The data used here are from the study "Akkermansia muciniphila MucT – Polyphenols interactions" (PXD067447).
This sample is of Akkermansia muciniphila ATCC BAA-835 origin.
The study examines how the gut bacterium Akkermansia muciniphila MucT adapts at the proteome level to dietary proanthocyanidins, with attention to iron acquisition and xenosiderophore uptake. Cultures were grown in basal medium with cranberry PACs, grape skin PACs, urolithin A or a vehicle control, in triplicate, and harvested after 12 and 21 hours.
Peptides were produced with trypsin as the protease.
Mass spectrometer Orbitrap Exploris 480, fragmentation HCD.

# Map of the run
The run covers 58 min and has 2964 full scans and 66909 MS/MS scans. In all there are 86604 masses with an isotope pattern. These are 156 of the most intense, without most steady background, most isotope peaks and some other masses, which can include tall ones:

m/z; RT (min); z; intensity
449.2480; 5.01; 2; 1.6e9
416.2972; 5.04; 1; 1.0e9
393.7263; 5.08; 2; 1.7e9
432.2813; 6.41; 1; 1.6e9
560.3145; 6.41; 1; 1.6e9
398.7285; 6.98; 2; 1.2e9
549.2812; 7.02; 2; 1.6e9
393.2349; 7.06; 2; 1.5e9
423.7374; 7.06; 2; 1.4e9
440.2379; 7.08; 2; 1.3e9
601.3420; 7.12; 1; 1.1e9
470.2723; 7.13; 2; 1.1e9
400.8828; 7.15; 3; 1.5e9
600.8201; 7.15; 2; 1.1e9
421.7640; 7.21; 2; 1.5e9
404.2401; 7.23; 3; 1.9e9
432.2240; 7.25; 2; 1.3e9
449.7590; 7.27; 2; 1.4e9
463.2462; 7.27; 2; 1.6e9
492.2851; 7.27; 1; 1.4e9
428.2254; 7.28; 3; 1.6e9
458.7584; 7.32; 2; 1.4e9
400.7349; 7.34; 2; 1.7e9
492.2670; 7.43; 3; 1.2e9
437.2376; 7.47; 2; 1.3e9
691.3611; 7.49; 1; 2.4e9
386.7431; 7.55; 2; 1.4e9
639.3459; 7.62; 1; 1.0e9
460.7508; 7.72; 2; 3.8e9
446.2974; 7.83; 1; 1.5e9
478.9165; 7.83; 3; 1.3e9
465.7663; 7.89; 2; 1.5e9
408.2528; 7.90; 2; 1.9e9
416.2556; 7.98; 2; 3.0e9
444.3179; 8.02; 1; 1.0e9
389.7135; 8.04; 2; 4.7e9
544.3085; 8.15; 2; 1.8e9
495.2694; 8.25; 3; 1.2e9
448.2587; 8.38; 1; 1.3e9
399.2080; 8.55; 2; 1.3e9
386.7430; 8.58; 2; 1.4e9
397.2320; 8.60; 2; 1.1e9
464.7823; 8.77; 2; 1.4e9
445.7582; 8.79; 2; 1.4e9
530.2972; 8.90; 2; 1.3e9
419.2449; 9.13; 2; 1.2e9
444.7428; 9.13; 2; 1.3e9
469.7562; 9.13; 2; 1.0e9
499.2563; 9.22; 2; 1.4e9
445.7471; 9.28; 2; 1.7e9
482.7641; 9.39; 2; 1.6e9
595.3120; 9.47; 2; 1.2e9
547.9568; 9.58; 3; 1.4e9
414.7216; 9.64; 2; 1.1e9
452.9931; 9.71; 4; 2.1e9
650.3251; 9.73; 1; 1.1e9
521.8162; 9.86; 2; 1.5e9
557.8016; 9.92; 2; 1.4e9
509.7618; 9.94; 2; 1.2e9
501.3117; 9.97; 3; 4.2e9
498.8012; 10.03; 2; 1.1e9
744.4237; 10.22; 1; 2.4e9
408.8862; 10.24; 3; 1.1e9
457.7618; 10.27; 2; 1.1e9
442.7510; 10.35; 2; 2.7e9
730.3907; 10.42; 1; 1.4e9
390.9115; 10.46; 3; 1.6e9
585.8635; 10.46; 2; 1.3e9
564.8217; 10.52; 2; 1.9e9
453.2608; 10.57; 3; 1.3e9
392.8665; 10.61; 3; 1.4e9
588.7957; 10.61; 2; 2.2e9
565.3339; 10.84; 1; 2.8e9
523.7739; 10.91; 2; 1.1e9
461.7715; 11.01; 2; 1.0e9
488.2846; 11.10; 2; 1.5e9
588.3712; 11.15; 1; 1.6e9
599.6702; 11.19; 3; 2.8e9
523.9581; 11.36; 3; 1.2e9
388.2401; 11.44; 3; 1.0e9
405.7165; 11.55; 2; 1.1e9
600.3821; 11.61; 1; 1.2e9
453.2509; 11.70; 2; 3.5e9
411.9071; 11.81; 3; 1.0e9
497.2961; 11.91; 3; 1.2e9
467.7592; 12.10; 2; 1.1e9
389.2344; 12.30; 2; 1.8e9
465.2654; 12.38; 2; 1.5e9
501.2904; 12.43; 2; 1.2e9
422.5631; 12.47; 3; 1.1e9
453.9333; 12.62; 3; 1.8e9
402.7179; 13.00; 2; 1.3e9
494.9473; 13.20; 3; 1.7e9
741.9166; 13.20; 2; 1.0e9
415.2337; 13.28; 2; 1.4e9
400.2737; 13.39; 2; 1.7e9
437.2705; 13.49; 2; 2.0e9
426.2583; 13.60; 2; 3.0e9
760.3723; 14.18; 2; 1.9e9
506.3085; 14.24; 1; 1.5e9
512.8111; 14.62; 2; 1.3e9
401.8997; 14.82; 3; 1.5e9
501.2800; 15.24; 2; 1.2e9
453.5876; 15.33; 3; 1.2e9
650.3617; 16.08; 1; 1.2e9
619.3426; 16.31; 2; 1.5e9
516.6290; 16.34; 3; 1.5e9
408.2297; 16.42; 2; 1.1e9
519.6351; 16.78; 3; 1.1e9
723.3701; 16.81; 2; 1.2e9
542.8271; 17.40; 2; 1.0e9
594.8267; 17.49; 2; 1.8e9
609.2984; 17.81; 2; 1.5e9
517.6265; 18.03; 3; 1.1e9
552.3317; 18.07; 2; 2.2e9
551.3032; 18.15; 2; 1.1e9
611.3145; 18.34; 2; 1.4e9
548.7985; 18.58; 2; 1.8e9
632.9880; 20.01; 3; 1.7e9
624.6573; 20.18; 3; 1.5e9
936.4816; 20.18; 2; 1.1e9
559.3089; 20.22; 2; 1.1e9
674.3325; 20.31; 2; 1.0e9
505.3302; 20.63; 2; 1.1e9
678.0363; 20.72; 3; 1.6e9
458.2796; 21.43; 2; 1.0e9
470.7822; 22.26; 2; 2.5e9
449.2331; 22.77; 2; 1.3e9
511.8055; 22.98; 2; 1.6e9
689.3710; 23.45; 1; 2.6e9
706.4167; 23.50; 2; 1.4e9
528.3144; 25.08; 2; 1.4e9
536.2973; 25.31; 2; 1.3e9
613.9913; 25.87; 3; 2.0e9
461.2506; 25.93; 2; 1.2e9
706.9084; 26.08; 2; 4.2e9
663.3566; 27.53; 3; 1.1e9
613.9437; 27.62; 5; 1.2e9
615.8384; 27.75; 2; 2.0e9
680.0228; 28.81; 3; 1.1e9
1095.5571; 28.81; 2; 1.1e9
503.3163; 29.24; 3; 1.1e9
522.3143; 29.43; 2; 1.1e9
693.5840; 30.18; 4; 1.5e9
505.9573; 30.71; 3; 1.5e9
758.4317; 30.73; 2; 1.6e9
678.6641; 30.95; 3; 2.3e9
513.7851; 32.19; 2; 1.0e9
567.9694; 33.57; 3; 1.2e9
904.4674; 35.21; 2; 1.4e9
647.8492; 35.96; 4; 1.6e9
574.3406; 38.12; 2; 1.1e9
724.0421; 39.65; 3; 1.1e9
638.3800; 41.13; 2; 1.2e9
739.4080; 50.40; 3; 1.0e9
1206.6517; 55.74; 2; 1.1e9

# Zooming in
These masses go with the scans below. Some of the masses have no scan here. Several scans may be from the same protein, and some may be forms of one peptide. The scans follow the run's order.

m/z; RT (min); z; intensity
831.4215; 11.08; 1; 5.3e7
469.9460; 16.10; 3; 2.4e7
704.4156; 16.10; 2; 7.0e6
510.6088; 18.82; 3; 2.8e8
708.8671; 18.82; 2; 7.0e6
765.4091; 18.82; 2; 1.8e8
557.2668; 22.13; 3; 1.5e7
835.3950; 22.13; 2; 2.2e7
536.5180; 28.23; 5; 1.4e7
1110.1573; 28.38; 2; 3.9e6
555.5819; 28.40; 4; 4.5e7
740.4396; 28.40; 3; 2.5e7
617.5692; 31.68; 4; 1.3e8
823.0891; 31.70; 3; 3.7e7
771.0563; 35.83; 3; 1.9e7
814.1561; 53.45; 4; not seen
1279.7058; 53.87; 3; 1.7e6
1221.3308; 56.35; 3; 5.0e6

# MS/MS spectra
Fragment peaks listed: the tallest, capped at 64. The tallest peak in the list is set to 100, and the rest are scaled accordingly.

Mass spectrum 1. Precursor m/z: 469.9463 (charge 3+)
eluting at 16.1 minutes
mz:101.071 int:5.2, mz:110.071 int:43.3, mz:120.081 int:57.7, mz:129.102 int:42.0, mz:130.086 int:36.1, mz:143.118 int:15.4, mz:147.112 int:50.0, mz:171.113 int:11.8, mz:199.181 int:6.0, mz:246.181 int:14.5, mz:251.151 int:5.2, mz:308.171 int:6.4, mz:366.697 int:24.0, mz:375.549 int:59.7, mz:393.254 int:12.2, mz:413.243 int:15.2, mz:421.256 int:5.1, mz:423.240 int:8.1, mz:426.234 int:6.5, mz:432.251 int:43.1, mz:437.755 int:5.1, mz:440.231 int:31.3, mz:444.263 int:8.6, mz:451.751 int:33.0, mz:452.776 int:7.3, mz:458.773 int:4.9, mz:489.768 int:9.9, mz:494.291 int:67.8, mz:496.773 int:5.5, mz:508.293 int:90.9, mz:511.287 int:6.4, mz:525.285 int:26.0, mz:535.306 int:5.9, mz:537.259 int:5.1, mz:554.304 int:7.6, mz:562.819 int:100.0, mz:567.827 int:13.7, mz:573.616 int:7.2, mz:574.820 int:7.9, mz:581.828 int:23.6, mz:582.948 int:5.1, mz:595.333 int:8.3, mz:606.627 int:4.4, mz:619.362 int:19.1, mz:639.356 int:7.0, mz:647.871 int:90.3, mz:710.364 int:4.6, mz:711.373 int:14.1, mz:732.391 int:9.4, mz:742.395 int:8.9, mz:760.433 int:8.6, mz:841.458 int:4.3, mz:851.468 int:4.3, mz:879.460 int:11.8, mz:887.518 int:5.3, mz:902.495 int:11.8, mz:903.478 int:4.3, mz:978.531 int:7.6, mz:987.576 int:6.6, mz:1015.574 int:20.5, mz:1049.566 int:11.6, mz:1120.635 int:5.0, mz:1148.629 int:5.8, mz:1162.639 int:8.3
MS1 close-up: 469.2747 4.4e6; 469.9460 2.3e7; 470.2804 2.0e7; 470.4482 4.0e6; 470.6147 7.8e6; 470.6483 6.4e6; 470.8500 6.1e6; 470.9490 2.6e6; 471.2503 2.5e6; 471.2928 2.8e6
Interpreted peaks:
m/z 101.071: Imm-Q
m/z 110.071: Imm-H
m/z 120.081: Imm-F
m/z 129.102: y1-H2O
m/z 130.086: y1-NH3
m/z 143.118: a2
m/z 147.112: y1
m/z 171.113: b2
m/z 246.181: y2
m/z 251.151: internal IH
m/z 308.171: internal GIH
m/z 375.549: y10^3
m/z 393.254: y3
m/z 413.243: y11^3
m/z 421.256: b4
m/z 432.251: y12^3
m/z 444.263: b9^2
m/z 458.773: y8^2
m/z 494.291: y9^2
m/z 508.293: b10^2
m/z 554.304: y10-NH3^2
m/z 562.819: y10^2
m/z 581.828: b11^2
m/z 619.362: y11^2
m/z 639.356: y12-NH3^2
m/z 647.871: y12^2
m/z 760.433: y7
m/z 887.518: b9
m/z 987.576: y9
m/z 1015.574: b10
m/z 1162.639: b11
Peptide: LGIHARPAAQFVK
P(correct): 99%

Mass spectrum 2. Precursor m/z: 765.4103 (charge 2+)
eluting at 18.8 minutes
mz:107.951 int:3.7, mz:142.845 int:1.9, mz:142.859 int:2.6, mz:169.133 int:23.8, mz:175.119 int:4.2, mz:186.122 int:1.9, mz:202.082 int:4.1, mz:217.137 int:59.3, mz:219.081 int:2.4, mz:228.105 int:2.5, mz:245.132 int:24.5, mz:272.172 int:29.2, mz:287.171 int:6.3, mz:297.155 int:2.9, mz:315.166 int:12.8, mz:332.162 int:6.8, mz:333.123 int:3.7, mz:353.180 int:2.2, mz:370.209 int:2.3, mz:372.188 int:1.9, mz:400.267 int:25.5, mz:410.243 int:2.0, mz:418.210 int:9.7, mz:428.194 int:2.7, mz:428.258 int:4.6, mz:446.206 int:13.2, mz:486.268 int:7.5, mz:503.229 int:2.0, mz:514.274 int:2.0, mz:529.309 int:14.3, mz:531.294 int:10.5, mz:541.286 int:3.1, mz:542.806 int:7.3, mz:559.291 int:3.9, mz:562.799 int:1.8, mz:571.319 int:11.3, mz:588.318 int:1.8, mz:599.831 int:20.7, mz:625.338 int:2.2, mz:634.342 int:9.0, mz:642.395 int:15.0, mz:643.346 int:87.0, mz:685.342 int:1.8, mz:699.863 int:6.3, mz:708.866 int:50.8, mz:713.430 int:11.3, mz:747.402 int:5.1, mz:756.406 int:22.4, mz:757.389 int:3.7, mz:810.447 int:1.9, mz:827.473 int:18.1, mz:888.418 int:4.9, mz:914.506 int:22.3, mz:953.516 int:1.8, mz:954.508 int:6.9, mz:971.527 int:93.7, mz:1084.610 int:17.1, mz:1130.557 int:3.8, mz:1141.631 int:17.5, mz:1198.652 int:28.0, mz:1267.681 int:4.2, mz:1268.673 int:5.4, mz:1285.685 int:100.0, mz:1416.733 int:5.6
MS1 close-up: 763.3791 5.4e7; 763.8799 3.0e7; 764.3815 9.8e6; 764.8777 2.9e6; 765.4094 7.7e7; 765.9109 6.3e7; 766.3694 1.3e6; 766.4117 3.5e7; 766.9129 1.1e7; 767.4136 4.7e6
Interpreted peaks:
m/z 175.119: y1
m/z 202.082: internal SN
m/z 217.137: a2
m/z 219.081: internal MS
m/z 245.132: b2
m/z 272.172: y2
m/z 315.166: internal SGGL
m/z 332.162: b3
m/z 333.123: internal MSGG
m/z 372.188: internal LGSN
m/z 400.267: y3
m/z 418.210: a5
m/z 428.194: b5-H2O
m/z 446.206: b5
m/z 486.268: y9^2
m/z 529.309: y4
m/z 531.294: a6
m/z 542.806: y10^2
m/z 559.291: b6
m/z 571.319: y11^2
m/z 599.831: y12^2
m/z 634.342: y13-H2O^2
m/z 642.395: y5
m/z 643.346: y13^2
m/z 699.863: y14-H2O^2
m/z 708.866: y14^2
m/z 713.430: y6
m/z 756.406: precursor-H2O^2
m/z 810.447: y7-NH3
m/z 827.473: y7
m/z 888.418: b10
m/z 914.506: y8
m/z 953.516: y9-H2O
m/z 954.508: y9-NH3
m/z 971.527: y9
m/z 1084.610: y10
m/z 1130.557: b12
m/z 1141.631: y11
m/z 1198.652: y12
m/z 1267.681: y13-H2O
m/z 1285.685: y13
m/z 1416.733: y14
Peptide: IMSGGLGSNALEKPR
P(correct): 99%

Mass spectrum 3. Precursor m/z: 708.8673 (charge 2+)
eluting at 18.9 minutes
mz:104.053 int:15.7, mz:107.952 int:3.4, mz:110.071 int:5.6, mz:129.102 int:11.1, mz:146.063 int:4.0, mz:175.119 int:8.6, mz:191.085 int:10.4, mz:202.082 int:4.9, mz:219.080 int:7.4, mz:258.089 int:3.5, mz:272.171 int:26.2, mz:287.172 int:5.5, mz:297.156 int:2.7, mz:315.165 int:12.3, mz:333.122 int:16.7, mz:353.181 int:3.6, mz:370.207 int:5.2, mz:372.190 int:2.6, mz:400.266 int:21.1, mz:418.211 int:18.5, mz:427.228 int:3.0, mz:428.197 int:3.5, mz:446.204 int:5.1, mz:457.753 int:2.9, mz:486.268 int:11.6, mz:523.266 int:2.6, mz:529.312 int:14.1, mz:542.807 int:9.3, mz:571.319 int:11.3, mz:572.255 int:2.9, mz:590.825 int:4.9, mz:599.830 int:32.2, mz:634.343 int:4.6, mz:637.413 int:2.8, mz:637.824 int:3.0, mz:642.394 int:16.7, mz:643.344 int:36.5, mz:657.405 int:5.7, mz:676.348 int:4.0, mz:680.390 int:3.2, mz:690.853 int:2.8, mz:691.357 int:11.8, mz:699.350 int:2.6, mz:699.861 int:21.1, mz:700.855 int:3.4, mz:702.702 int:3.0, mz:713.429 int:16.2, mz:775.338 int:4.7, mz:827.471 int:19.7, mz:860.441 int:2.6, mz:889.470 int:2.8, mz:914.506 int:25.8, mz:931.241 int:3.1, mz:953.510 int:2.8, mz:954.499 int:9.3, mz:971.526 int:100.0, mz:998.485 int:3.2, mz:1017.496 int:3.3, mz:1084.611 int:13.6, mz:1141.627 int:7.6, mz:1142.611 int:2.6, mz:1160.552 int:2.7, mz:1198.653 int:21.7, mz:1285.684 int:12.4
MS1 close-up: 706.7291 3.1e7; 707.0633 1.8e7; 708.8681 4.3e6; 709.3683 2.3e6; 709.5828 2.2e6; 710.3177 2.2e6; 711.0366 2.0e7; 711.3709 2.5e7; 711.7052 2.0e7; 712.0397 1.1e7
Compared with scan 2, this peptide measures about 113.09 Da lighter. The two peak together, so the shorter may have broken off the longer in the ion source. The peaks in common include that scan's y10, y10^2, y11, y11^2, y12, y12^2, y13 and y13^2. Shifted by that mass: scan 2's b3 to 219.080 (b2 here), b5 to 333.122 (b4 here), b6 to 446.204 (b5 here), b10 to 775.338 (b9 here).
Interpreted peaks:
m/z 104.053: Imm-M
m/z 175.119: y1
m/z 191.085: a2
m/z 202.082: internal SN
m/z 219.080: b2
m/z 258.089: b3-H2O
m/z 272.171: y2
m/z 315.165: internal SGGL
m/z 333.122: b4
m/z 372.190: internal LGSN
m/z 400.266: y3
m/z 418.211: a5
m/z 428.197: b5-H2O
m/z 446.204: b5
m/z 457.753: y8^2
m/z 486.268: y9^2
m/z 529.312: y4
m/z 542.807: y10^2
m/z 571.319: y11^2
m/z 572.255: b7-H2O
m/z 590.825: y12-H2O^2
m/z 599.830: y12^2
m/z 634.343: y13-H2O^2
m/z 642.394: y5
m/z 643.344: y13^2
m/z 699.861: precursor-H2O^2
m/z 713.429: y6
m/z 775.338: b9
m/z 827.471: y7
m/z 914.506: y8
m/z 953.510: y9-H2O
m/z 954.499: y9-NH3
m/z 971.526: y9
m/z 1084.611: y10
m/z 1141.627: y11
m/z 1198.653: y12
m/z 1285.684: y13
Peptide: MSGGLGSNALEKPR
P(correct): 99%

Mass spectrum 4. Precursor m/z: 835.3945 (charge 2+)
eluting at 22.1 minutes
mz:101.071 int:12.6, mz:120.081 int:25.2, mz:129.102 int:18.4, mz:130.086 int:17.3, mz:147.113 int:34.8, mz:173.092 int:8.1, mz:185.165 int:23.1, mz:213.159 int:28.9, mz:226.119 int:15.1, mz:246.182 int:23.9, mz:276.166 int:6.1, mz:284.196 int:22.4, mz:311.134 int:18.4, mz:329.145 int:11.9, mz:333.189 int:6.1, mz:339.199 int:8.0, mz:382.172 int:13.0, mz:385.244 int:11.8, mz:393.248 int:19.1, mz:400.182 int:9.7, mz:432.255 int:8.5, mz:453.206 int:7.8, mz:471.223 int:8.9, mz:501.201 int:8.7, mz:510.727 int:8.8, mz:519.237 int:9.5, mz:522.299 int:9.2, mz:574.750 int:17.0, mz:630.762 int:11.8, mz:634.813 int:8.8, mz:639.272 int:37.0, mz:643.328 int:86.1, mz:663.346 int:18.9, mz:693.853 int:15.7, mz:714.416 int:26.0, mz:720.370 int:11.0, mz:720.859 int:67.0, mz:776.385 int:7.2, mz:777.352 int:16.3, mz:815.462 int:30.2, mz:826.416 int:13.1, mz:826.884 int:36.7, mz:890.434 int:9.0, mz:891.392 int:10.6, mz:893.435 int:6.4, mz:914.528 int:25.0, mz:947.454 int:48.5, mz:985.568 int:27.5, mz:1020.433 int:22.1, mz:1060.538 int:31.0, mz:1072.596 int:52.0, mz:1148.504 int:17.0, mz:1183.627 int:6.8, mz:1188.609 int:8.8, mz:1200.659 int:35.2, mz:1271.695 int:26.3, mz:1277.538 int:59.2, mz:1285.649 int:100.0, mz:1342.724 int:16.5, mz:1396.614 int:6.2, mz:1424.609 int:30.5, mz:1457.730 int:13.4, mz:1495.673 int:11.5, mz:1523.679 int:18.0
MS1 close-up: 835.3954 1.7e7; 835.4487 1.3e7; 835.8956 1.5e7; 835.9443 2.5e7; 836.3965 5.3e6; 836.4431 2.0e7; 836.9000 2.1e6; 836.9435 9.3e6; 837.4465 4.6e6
Interpreted peaks:
m/z 101.071: Imm-Q
m/z 120.081: Imm-F
m/z 129.102: y1-H2O
m/z 130.086: y1-NH3
m/z 147.113: y1
m/z 246.182: y2
m/z 393.248: y3
m/z 501.201: b4
m/z 510.727: b8^2
m/z 522.299: y4
m/z 574.750: b9^2
m/z 630.762: b10-NH3^2
m/z 639.272: b10^2
m/z 663.346: y10^2
m/z 720.859: y11^2
m/z 777.352: b6
m/z 826.884: precursor-NH3^2
m/z 891.392: b7
m/z 893.435: y7
m/z 1020.433: b8
m/z 1148.504: b9
m/z 1277.538: b10
m/z 1396.614: a11
m/z 1424.609: b11
m/z 1495.673: a12
m/z 1523.679: b12
Peptide: NDDRLYNEQEFVK
P(correct): 99%
Likely also present: EAQAAQSAVTPVLETR, 2+, precursor 835.94. Ions: y2 276.166, b3 329.145, b4 400.182, b5 471.223, y6 714.416, y7 815.462, y8 914.528, y9 985.568, y10 1072.596, y11 1200.659, y12 1271.695, y13 1342.724

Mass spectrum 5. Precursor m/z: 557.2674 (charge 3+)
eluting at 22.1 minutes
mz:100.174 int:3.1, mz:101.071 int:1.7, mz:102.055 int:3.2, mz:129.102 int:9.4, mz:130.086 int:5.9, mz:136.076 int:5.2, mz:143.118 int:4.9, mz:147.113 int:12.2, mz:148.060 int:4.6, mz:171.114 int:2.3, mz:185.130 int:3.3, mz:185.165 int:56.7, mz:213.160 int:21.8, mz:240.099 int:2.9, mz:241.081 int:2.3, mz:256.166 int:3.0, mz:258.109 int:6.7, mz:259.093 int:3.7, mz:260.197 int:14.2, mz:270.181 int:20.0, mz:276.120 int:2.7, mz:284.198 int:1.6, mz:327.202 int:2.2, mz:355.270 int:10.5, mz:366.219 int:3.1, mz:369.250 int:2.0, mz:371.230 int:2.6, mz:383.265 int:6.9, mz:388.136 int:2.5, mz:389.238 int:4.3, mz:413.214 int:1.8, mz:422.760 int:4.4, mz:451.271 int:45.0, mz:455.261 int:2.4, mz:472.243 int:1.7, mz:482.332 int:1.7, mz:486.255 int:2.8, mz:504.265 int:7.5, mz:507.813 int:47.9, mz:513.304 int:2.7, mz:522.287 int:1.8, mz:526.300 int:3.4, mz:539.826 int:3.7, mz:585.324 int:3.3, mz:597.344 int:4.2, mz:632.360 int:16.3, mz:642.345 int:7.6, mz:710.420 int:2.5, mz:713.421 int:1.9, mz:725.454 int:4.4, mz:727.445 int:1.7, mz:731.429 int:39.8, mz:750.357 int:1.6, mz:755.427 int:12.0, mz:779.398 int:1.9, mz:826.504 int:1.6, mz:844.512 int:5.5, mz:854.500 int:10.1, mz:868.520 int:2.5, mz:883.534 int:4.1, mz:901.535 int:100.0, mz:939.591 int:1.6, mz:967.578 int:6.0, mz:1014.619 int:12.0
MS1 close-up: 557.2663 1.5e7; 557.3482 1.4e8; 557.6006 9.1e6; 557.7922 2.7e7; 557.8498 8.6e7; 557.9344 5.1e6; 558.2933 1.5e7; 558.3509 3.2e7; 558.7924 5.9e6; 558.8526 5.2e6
Interpreted peaks:
m/z 101.071: Imm-Q
m/z 102.055: Imm-E
m/z 129.102: y1-H2O
m/z 130.086: y1-NH3
m/z 136.076: Imm-Y
m/z 147.113: y1
m/z 522.287: y4
m/z 779.398: y6
Peptide: NDDRLYNEQEFVK
P(correct): 90%
Likely also present: VLGIVKDELK, 2+, precursor 557.35. Ions: b2 213.160, y2 260.197, b3 270.181, b4 383.265, y3 389.238, b5 482.332, y4 504.265, y5 632.360, b7 725.454, y6 731.429, y7 844.512, b8 854.500, y8 901.535, b9 967.578, y9 1014.619

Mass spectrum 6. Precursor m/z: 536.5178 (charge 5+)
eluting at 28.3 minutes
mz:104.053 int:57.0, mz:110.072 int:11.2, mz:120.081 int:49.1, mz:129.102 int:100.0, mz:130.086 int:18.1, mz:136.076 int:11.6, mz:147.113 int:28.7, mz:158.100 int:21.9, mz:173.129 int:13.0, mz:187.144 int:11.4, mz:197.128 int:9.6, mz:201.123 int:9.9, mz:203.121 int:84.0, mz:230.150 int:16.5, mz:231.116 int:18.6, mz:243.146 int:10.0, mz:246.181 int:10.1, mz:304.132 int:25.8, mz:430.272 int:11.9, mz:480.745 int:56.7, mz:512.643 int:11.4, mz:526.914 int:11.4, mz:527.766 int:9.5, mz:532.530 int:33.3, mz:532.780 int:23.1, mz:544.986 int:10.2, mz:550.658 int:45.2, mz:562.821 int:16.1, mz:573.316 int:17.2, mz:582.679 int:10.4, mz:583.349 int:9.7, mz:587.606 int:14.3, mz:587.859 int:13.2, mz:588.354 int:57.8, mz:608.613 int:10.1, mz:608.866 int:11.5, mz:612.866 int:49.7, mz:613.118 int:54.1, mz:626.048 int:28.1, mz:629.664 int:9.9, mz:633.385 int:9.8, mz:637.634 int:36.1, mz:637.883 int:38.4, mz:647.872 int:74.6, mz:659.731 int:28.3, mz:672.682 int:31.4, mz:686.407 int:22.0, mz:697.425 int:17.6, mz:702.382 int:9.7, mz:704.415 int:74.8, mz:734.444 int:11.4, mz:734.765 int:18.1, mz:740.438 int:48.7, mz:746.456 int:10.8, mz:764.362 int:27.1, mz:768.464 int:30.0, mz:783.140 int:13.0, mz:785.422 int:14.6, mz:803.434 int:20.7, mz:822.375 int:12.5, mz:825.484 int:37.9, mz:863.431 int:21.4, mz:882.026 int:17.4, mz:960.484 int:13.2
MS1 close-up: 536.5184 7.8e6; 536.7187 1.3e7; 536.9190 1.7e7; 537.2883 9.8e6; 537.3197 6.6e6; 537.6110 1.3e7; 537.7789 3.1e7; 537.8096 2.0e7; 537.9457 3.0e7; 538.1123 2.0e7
Against scan 1, the neutral mass is about 1270.74 Da heavier. Shared peaks include scan 1's y1, y2, y10^2 and y12^2.
Interpreted peaks:
m/z 104.053: Imm-M
m/z 110.072: Imm-H
m/z 120.081: Imm-F
m/z 129.102: y1-H2O
m/z 130.086: y1-NH3
m/z 147.113: y1
m/z 173.129: internal VT-CO
m/z 197.128: y3^2
m/z 201.123: internal VT
m/z 203.121: a2
m/z 230.150: internal TK
m/z 231.116: b2
m/z 243.146: internal NK
m/z 246.181: y2
m/z 512.643: y14^3
m/z 550.658: y15^3
m/z 562.821: y10^2
m/z 626.048: y17^3
m/z 647.872: y12^2
m/z 659.731: y18^3
m/z 697.425: y19^3
m/z 702.382: b6
m/z 704.415: y13^2
m/z 740.438: y20^3
m/z 768.464: y14^2
m/z 783.140: y21^3
m/z 785.422: b7-H2O
m/z 803.434: b7
m/z 825.484: y15^2
Peptide: MVTKELTIINKLGIHARPAAQFVK
P(correct): 99%

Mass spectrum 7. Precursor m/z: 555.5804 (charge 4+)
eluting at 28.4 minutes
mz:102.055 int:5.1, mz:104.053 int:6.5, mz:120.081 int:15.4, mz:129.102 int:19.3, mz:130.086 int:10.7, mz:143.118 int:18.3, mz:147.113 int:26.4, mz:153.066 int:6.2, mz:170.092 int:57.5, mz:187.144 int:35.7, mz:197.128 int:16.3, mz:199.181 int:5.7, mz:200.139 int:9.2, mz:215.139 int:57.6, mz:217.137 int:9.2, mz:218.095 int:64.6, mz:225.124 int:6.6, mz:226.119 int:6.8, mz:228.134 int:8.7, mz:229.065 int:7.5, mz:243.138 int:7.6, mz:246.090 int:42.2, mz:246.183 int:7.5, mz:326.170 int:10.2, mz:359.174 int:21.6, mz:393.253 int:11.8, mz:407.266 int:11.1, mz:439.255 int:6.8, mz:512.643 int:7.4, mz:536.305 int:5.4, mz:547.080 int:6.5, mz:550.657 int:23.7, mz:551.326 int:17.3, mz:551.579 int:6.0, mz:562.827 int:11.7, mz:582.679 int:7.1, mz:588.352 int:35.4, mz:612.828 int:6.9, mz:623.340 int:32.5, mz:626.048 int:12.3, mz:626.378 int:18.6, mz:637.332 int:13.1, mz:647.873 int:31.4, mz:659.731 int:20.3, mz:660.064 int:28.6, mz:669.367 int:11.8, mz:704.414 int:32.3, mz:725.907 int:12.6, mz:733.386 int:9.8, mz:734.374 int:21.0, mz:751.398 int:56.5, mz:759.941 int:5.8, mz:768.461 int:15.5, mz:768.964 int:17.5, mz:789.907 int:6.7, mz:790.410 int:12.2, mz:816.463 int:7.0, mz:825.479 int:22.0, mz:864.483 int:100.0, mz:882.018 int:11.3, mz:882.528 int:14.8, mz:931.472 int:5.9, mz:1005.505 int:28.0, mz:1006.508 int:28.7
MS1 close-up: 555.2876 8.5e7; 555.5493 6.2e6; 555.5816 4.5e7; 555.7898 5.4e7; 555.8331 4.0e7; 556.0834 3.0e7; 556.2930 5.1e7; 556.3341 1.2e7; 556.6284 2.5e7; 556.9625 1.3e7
Against scan 6, the neutral mass is about 459.26 Da lighter. Shared peaks include that scan's y12^2, y13^2, y14^2, y14^3, y15^2, y15^3, y17^3 and y18^3.
Interpreted peaks:
m/z 102.055: a1
m/z 120.081: Imm-F
m/z 129.102: y1-H2O
m/z 130.086: y1-NH3
m/z 147.113: y1
m/z 197.128: y3^2
m/z 215.139: a2
m/z 225.124: b2-H2O
m/z 246.183: y2
m/z 326.170: b3-H2O
m/z 393.253: y3
m/z 439.255: b4-H2O
m/z 512.643: y14^3
m/z 550.657: y15^3
m/z 551.326: precursor-NH3^4
m/z 551.579: precursor-NH3^4 13C
m/z 588.352: y16^3
m/z 626.048: y17^3
m/z 626.378: y17^3 13C
m/z 647.873: y12^2
m/z 659.731: y18^3
m/z 660.064: y18^3 13C
m/z 704.414: y13^2
m/z 759.941: y14-NH3^2
m/z 768.461: y14^2
m/z 768.964: y14^2 13C
m/z 825.479: y15^2
m/z 882.018: y16^2
m/z 882.528: y16^2 13C
Peptide: ELTIINKLGIHARPAAQFVK
P(correct): 99%

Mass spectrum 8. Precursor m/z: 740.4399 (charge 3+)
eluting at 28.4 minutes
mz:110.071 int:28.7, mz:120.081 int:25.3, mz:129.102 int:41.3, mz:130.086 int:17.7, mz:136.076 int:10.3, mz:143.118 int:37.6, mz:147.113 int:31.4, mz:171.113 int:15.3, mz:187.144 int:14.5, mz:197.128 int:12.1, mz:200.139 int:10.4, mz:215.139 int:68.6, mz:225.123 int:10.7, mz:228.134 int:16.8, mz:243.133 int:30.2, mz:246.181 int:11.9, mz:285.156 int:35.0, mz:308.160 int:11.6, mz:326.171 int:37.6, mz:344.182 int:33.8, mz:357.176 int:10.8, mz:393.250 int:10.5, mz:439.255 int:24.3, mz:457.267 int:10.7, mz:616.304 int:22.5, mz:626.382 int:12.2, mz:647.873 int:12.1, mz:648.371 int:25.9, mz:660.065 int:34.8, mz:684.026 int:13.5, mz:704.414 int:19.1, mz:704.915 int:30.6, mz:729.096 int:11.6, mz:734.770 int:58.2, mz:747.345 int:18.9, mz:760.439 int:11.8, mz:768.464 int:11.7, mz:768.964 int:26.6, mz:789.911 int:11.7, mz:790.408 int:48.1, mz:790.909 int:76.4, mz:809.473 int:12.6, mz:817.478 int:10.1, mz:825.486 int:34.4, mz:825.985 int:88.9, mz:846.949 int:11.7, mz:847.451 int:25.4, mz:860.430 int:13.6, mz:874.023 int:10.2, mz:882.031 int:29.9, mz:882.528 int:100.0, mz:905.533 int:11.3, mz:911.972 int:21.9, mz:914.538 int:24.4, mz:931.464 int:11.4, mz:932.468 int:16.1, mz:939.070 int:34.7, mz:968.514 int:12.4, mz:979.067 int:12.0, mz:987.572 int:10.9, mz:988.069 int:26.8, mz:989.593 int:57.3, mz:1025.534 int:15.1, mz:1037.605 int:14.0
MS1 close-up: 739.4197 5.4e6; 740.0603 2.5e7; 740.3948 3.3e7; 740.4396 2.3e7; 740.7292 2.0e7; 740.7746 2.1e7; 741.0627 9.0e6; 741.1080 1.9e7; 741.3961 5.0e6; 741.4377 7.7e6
Same neutral mass as scan 7, in a different charge state and at about the same time. The peaks in common include that scan's y2, y3, y3^2, y12^2, y13^2, y14^2, y15^2 and y16^2.
Interpreted peaks:
m/z 110.071: Imm-H
m/z 120.081: Imm-F
m/z 129.102: y1-H2O
m/z 130.086: y1-NH3
m/z 147.113: y1
m/z 197.128: y3^2
m/z 215.139: a2
m/z 225.123: b2-H2O
m/z 243.133: b2
m/z 246.181: y2
m/z 326.171: b3-H2O
m/z 344.182: b3
m/z 393.250: y3
m/z 439.255: b4-H2O
m/z 457.267: b4
m/z 647.873: y12^2
m/z 704.414: y13^2
m/z 704.915: y13^2 13C
m/z 734.770: precursor-NH3^3
m/z 760.439: y7
m/z 768.464: y14^2
m/z 825.486: y15^2
m/z 882.031: y16^2
m/z 987.572: y9
Peptide: ELTIINKLGIHARPAAQFVK
P(correct): 99%

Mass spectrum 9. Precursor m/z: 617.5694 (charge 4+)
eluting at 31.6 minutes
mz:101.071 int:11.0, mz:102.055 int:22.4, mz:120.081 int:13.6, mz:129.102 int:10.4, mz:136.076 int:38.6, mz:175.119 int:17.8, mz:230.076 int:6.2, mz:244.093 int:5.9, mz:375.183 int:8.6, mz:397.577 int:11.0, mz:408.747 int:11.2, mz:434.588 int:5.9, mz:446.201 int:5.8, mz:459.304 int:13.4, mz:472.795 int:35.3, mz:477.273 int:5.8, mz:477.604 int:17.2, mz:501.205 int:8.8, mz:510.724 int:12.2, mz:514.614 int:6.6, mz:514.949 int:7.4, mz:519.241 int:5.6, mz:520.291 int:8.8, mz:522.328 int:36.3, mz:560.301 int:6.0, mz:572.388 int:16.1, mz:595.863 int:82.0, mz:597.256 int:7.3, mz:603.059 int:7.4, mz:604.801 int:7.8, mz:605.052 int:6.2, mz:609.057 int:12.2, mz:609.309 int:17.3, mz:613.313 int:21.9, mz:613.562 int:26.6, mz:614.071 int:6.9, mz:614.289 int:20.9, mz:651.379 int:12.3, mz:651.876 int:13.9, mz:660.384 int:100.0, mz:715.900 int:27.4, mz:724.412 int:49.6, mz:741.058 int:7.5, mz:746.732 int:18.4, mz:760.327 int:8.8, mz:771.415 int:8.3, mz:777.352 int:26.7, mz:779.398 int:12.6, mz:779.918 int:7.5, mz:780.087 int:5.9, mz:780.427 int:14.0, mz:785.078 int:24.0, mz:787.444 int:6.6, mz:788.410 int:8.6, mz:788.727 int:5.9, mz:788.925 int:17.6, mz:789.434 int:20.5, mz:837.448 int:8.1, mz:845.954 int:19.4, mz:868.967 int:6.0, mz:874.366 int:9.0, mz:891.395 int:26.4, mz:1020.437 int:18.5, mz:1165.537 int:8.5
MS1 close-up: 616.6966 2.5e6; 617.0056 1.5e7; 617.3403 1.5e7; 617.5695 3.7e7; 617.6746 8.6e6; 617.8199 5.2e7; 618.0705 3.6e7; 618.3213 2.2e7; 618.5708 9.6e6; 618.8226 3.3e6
Compared with scan 4, this peptide measures about 797.47 Da heavier. Recurring here: that scan's b4, b6, b7, b8 and b8^2.
Interpreted peaks:
m/z 101.071: Imm-Q
m/z 102.055: Imm-E
m/z 120.081: Imm-F
m/z 136.076: Imm-Y
m/z 175.119: y1
m/z 230.076: b2
m/z 244.093: internal NE
m/z 397.577: y9^3
m/z 408.747: y6^2
m/z 446.201: b7^2
m/z 472.795: y7^2
m/z 501.205: b4
m/z 510.724: b8^2
m/z 522.328: y8^2
m/z 560.301: y17^4
m/z 595.863: y9^2
m/z 597.256: b5-NH3
m/z 613.313: precursor-NH3^4
m/z 613.562: precursor-NH3^4 13C
m/z 614.289: b5
m/z 651.379: y10-H2O^2
m/z 651.876: y10-NH3^2
m/z 660.384: y10^2
m/z 715.900: y11-NH3^2
m/z 724.412: y11^2
m/z 746.732: y17^3
m/z 760.327: b6-NH3
m/z 777.352: b6
m/z 780.427: y12-NH3^2
m/z 785.078: y18^3
m/z 837.448: y13-NH3^2
m/z 845.954: y13^2
m/z 874.366: b7-NH3
m/z 891.395: b7
m/z 1020.437: b8
Peptide: NDDRLYNEQEFVKIMQLRR
P(correct): 99%

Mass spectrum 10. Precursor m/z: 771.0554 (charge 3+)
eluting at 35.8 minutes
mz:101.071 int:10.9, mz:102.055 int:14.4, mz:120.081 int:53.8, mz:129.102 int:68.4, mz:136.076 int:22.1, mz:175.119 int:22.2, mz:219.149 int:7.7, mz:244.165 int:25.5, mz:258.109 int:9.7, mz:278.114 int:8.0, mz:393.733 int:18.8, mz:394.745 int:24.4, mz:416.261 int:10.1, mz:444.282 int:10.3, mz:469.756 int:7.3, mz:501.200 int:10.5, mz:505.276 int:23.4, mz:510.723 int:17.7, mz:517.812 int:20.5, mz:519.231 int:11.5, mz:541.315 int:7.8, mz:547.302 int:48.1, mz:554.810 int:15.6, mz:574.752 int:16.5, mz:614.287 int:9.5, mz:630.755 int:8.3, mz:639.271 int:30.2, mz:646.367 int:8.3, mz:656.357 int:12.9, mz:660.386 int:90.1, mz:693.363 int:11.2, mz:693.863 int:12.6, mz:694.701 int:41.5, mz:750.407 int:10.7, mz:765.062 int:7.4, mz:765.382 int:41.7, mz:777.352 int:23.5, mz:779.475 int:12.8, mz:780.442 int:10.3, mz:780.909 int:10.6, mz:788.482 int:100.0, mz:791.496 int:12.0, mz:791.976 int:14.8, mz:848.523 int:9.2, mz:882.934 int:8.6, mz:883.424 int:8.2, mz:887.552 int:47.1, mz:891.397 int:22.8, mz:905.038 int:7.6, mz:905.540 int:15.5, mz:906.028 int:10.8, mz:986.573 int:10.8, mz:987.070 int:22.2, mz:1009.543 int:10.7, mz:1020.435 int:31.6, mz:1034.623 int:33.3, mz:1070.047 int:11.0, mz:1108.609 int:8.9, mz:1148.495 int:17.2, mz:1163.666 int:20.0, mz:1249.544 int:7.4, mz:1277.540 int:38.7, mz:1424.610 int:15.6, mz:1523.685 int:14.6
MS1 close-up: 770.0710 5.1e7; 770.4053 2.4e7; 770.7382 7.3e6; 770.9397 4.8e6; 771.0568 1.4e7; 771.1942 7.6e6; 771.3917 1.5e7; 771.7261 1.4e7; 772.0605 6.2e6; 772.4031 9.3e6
Relative to scan 9, the neutral mass is about 156.10 Da lighter. The peaks in common include that scan's b4, b5, b6, b7, b8, b8^2 and y1. Moved by the same mass, divided by the ion's charge: that scan's y7^2 to 394.745 (y6^2 here), y8^2 to 444.282 (y7^2 here), y9^2 to 517.812 (y8^2 here), y11^2 to 646.367 (y10^2 here), y17^3 to 694.701 (y16^3 here).
Interpreted peaks:
m/z 101.071: Imm-Q
m/z 102.055: Imm-E
m/z 120.081: Imm-F
m/z 136.076: Imm-Y
m/z 175.119: y1
m/z 258.109: internal EQ
m/z 278.114: internal YN
m/z 394.745: y6^2
m/z 416.261: y3
m/z 444.282: y7^2
m/z 501.200: b4
m/z 510.723: b8^2
m/z 517.812: y8^2
m/z 547.302: y4
m/z 574.752: b9^2
m/z 614.287: b5
m/z 630.755: b10-NH3^2
m/z 639.271: b10^2
m/z 646.367: y10^2
m/z 656.357: y15^3
m/z 660.386: y5
m/z 694.701: y16^3
m/z 765.382: precursor-NH3^3
m/z 777.352: b6
m/z 788.482: y6
m/z 882.934: b14^2
m/z 887.552: y7
m/z 891.397: b7
m/z 1020.435: b8
m/z 1034.623: y8
m/z 1148.495: b9
m/z 1163.666: y9
m/z 1249.544: a10
m/z 1277.540: b10
m/z 1424.610: b11
m/z 1523.685: b12
Peptide: NDDRLYNEQEFVKIMQLR
P(correct): 99%

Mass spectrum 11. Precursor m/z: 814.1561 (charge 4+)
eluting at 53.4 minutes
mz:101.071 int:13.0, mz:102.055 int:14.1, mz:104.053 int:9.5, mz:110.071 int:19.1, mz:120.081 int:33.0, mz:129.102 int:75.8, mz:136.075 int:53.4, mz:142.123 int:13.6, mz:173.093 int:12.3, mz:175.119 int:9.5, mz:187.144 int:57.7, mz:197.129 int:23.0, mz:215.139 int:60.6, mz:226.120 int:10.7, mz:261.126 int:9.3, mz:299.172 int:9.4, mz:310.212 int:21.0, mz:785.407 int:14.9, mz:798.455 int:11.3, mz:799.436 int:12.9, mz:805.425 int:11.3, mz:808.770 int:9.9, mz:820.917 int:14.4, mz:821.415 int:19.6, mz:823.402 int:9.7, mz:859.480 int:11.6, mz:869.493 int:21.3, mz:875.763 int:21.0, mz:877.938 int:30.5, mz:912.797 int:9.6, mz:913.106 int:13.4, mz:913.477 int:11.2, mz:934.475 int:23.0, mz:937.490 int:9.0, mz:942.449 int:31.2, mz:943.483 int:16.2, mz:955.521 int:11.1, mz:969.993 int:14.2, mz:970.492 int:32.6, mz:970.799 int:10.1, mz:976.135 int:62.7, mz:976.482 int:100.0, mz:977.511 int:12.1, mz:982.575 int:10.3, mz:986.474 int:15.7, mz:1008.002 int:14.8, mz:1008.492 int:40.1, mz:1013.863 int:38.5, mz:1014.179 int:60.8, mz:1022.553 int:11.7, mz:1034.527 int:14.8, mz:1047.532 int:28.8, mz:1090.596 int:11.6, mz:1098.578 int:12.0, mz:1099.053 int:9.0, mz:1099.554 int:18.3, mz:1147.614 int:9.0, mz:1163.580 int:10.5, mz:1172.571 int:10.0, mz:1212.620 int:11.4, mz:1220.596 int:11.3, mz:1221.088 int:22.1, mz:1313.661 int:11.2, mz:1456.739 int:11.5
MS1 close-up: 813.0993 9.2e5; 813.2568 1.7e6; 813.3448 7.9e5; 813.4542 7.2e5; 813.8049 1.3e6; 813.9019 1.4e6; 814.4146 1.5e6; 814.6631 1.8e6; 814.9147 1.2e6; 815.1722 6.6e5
Interpreted peaks:
m/z 101.071: Imm-Q
m/z 102.055: Imm-E
m/z 120.081: Imm-F
m/z 136.075: Imm-Y
m/z 173.093: internal TA
m/z 187.144: a2
m/z 197.129: b2-H2O
m/z 215.139: b2
m/z 299.172: internal ALN
m/z 310.212: b3-H2O
m/z 785.407: y12^2
m/z 820.917: y13^2
m/z 821.415: y13^2 13C
m/z 823.402: y6
m/z 875.763: y22^3
m/z 877.938: y14^2
m/z 934.475: y15^2
m/z 942.449: y24^3
m/z 969.993: y16^2
m/z 970.492: y16^2 13C
m/z 976.135: y25^3
m/z 986.474: y7
m/z 1034.527: y17^2
m/z 1047.532: y27^3
m/z 1099.554: y8
m/z 1212.620: y9
m/z 1220.596: y20^2
m/z 1221.088: y20^2 13C
Peptide: ITITAEGKDEQEALNALEDLIYRKFEED
P(correct): 99%

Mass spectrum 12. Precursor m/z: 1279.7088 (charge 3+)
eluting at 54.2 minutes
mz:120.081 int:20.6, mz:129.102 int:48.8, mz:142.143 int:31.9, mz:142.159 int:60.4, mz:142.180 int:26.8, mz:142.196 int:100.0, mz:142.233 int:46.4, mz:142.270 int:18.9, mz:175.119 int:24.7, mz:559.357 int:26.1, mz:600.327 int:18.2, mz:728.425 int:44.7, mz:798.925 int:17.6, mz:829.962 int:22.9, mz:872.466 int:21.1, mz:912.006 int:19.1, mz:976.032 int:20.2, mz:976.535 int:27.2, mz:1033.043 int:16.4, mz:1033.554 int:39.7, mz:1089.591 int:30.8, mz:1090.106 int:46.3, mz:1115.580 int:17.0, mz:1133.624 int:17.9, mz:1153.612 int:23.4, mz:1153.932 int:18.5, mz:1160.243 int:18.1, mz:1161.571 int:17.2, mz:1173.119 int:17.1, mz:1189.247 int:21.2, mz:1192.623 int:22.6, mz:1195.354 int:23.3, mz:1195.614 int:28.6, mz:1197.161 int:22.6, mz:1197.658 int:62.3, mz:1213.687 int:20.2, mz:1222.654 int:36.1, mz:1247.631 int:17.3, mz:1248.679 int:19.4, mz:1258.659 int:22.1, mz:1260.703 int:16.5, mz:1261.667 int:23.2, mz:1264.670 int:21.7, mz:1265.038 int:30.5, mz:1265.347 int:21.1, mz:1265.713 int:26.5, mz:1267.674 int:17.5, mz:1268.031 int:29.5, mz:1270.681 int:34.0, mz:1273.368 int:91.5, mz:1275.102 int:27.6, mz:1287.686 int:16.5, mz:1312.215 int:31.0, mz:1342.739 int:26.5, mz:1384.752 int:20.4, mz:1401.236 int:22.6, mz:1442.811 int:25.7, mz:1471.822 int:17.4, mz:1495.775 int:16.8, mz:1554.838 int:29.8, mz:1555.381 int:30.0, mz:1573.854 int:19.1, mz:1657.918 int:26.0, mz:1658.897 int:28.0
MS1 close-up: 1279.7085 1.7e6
Interpreted peaks:
m/z 175.119: y1
m/z 559.357: y5
m/z 600.327: b5
m/z 728.425: b6
m/z 798.925: b14^2
m/z 829.962: y15^2
m/z 912.006: b16^2
m/z 976.032: b17^2
m/z 976.535: b17^2 13C
m/z 1033.043: b18^2
m/z 1089.591: b19^2
m/z 1197.161: b21^2
m/z 1197.658: b21^2 13C
m/z 1213.687: y11
m/z 1273.368: precursor-H2O^3
m/z 1312.215: b23^2
m/z 1342.739: y12
m/z 1384.752: y25^2
m/z 1495.775: b13
m/z 1554.838: y28^2
m/z 1573.854: b28-H2O^2
m/z 1658.897: y15
Peptide: RQLAMKPGWEGLQTLLQNISKTQ[+0.9840]NNAELLLTGLR picked at isotope +1
P(correct): 35%
Lower-ranked matches: RQLAMKPGWEGLQTLLQNISKTQNNAELLLTGLR picked at isotope +2 25%; RQLAMKPGWEGLQTLLQN[+0.9840]ISKTQNNAELLLTGLR picked at isotope +1 20%
The 1 Da shift has two readings: isotope or deamidation.

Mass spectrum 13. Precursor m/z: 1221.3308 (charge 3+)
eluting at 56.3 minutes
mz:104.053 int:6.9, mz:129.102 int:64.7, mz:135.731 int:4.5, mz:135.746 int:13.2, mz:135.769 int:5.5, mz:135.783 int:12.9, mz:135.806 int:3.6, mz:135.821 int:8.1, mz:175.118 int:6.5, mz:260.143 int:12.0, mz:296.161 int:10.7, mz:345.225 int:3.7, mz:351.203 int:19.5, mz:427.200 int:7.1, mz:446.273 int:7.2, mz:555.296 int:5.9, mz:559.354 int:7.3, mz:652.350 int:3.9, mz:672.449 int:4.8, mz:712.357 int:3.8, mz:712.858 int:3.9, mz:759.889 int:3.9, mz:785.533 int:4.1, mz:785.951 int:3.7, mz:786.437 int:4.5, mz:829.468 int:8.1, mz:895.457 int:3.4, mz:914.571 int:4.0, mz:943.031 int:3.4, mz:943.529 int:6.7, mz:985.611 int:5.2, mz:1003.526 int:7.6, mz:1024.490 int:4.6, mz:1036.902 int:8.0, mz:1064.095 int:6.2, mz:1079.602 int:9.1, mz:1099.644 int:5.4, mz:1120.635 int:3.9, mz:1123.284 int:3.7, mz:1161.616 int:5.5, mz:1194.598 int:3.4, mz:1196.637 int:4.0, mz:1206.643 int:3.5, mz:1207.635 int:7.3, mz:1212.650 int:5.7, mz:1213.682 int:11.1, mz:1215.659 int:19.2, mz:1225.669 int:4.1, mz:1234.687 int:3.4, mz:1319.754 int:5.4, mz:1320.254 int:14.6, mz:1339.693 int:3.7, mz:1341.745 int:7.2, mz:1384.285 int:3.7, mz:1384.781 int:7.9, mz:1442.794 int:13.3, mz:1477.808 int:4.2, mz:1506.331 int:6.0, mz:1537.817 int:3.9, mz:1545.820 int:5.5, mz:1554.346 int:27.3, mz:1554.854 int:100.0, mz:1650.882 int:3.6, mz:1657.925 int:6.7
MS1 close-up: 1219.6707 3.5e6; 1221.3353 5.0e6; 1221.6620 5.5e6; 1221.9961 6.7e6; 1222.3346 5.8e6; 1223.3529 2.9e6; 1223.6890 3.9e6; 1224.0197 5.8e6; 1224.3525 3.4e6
Interpreted peaks:
m/z 104.053: Imm-M
m/z 175.118: y1
m/z 296.161: b3
m/z 345.225: y3
m/z 427.200: b4
m/z 446.273: y4
m/z 555.296: b5
m/z 559.354: y5
m/z 652.350: b6
m/z 672.449: y6
m/z 712.357: b13^2
m/z 712.858: b13^2 13C
m/z 759.889: b14-H2O^2
m/z 785.533: y7
m/z 785.951: y14^2
m/z 829.468: y15^2
m/z 895.457: b8
m/z 914.571: y8
m/z 943.031: y17^2
m/z 943.529: y17^2 13C
m/z 985.611: y9
m/z 1024.490: b9
m/z 1099.644: y10
m/z 1194.598: b11
m/z 1213.682: y11
m/z 1215.659: precursor-NH3^3
m/z 1225.669: y22-H2O^2
m/z 1234.687: y22^2
m/z 1319.754: y24^2
m/z 1320.254: y24^2 13C
m/z 1341.745: y12
m/z 1384.285: y25^2
m/z 1384.781: y25^2 13C
m/z 1442.794: y13
m/z 1545.820: y28-NH3^2
m/z 1554.346: y28^2
m/z 1650.882: b30-NH3^2
m/z 1657.925: y15
Peptide: [-17.0265]-QLAMKPGWEGLQTLLQNISKTQNNAELLLTGLR
P(correct): 99%

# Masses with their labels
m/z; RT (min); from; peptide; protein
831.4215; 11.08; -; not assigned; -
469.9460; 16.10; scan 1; LGIHARPAAQFVK; Phosphotransferase system, phosphocarrier protein HPr (B2UML9)
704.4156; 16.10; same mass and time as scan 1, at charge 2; LGIHARPAAQFVK; Phosphotransferase system, phosphocarrier protein HPr (B2UML9)
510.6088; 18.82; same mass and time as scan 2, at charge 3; IMSGGLGSNALEKPR; rho
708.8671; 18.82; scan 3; MSGGLGSNALEKPR; rho
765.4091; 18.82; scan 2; IMSGGLGSNALEKPR; rho
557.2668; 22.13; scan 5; NDDRLYNEQEFVK; rho
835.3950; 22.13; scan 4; NDDRLYNEQEFVK; rho
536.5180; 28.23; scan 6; MVTKELTIINKLGIHARPAAQFVK; Phosphotransferase system, phosphocarrier protein HPr (B2UML9)
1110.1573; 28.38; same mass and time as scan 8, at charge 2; ELTIINKLGIHARPAAQFVK; Phosphotransferase system, phosphocarrier protein HPr (B2UML9)
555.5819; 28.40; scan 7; ELTIINKLGIHARPAAQFVK; Phosphotransferase system, phosphocarrier protein HPr (B2UML9)
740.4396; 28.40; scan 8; ELTIINKLGIHARPAAQFVK; Phosphotransferase system, phosphocarrier protein HPr (B2UML9)
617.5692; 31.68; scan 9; NDDRLYNEQEFVKIMQLRR; rho
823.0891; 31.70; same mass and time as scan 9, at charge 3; NDDRLYNEQEFVKIMQLRR; rho
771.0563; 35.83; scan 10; NDDRLYNEQEFVKIMQLR; rho
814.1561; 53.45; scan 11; ITITAEGKDEQEALNALEDLIYRKFEED; Phosphotransferase system, phosphocarrier protein HPr (B2UML9)
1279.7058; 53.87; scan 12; RQLAMKPGWEGLQTLLQNISKTQ[+0.9840]NNAELLLTGLR picked at isotope +1 (uncertain); rho
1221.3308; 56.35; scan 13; [-17.0265]-QLAMKPGWEGLQTLLQNISKTQNNAELLLTGLR; rho

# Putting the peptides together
- Scans 1, 6, 7, 8 and 11: 4 peptides of Phosphotransferase system, phosphocarrier protein HPr (Amuc_1757, B2UML9). These scans cover residues 1-24 and 61-88 of its 88 residues.
- Scans 2, 3, 4, 5, 9, 10, 12 and 13: 7 peptides of Transcription termination factor Rho (rho, B2UR37). These scans cover residues 340-354 and 423-474 of its 474 residues.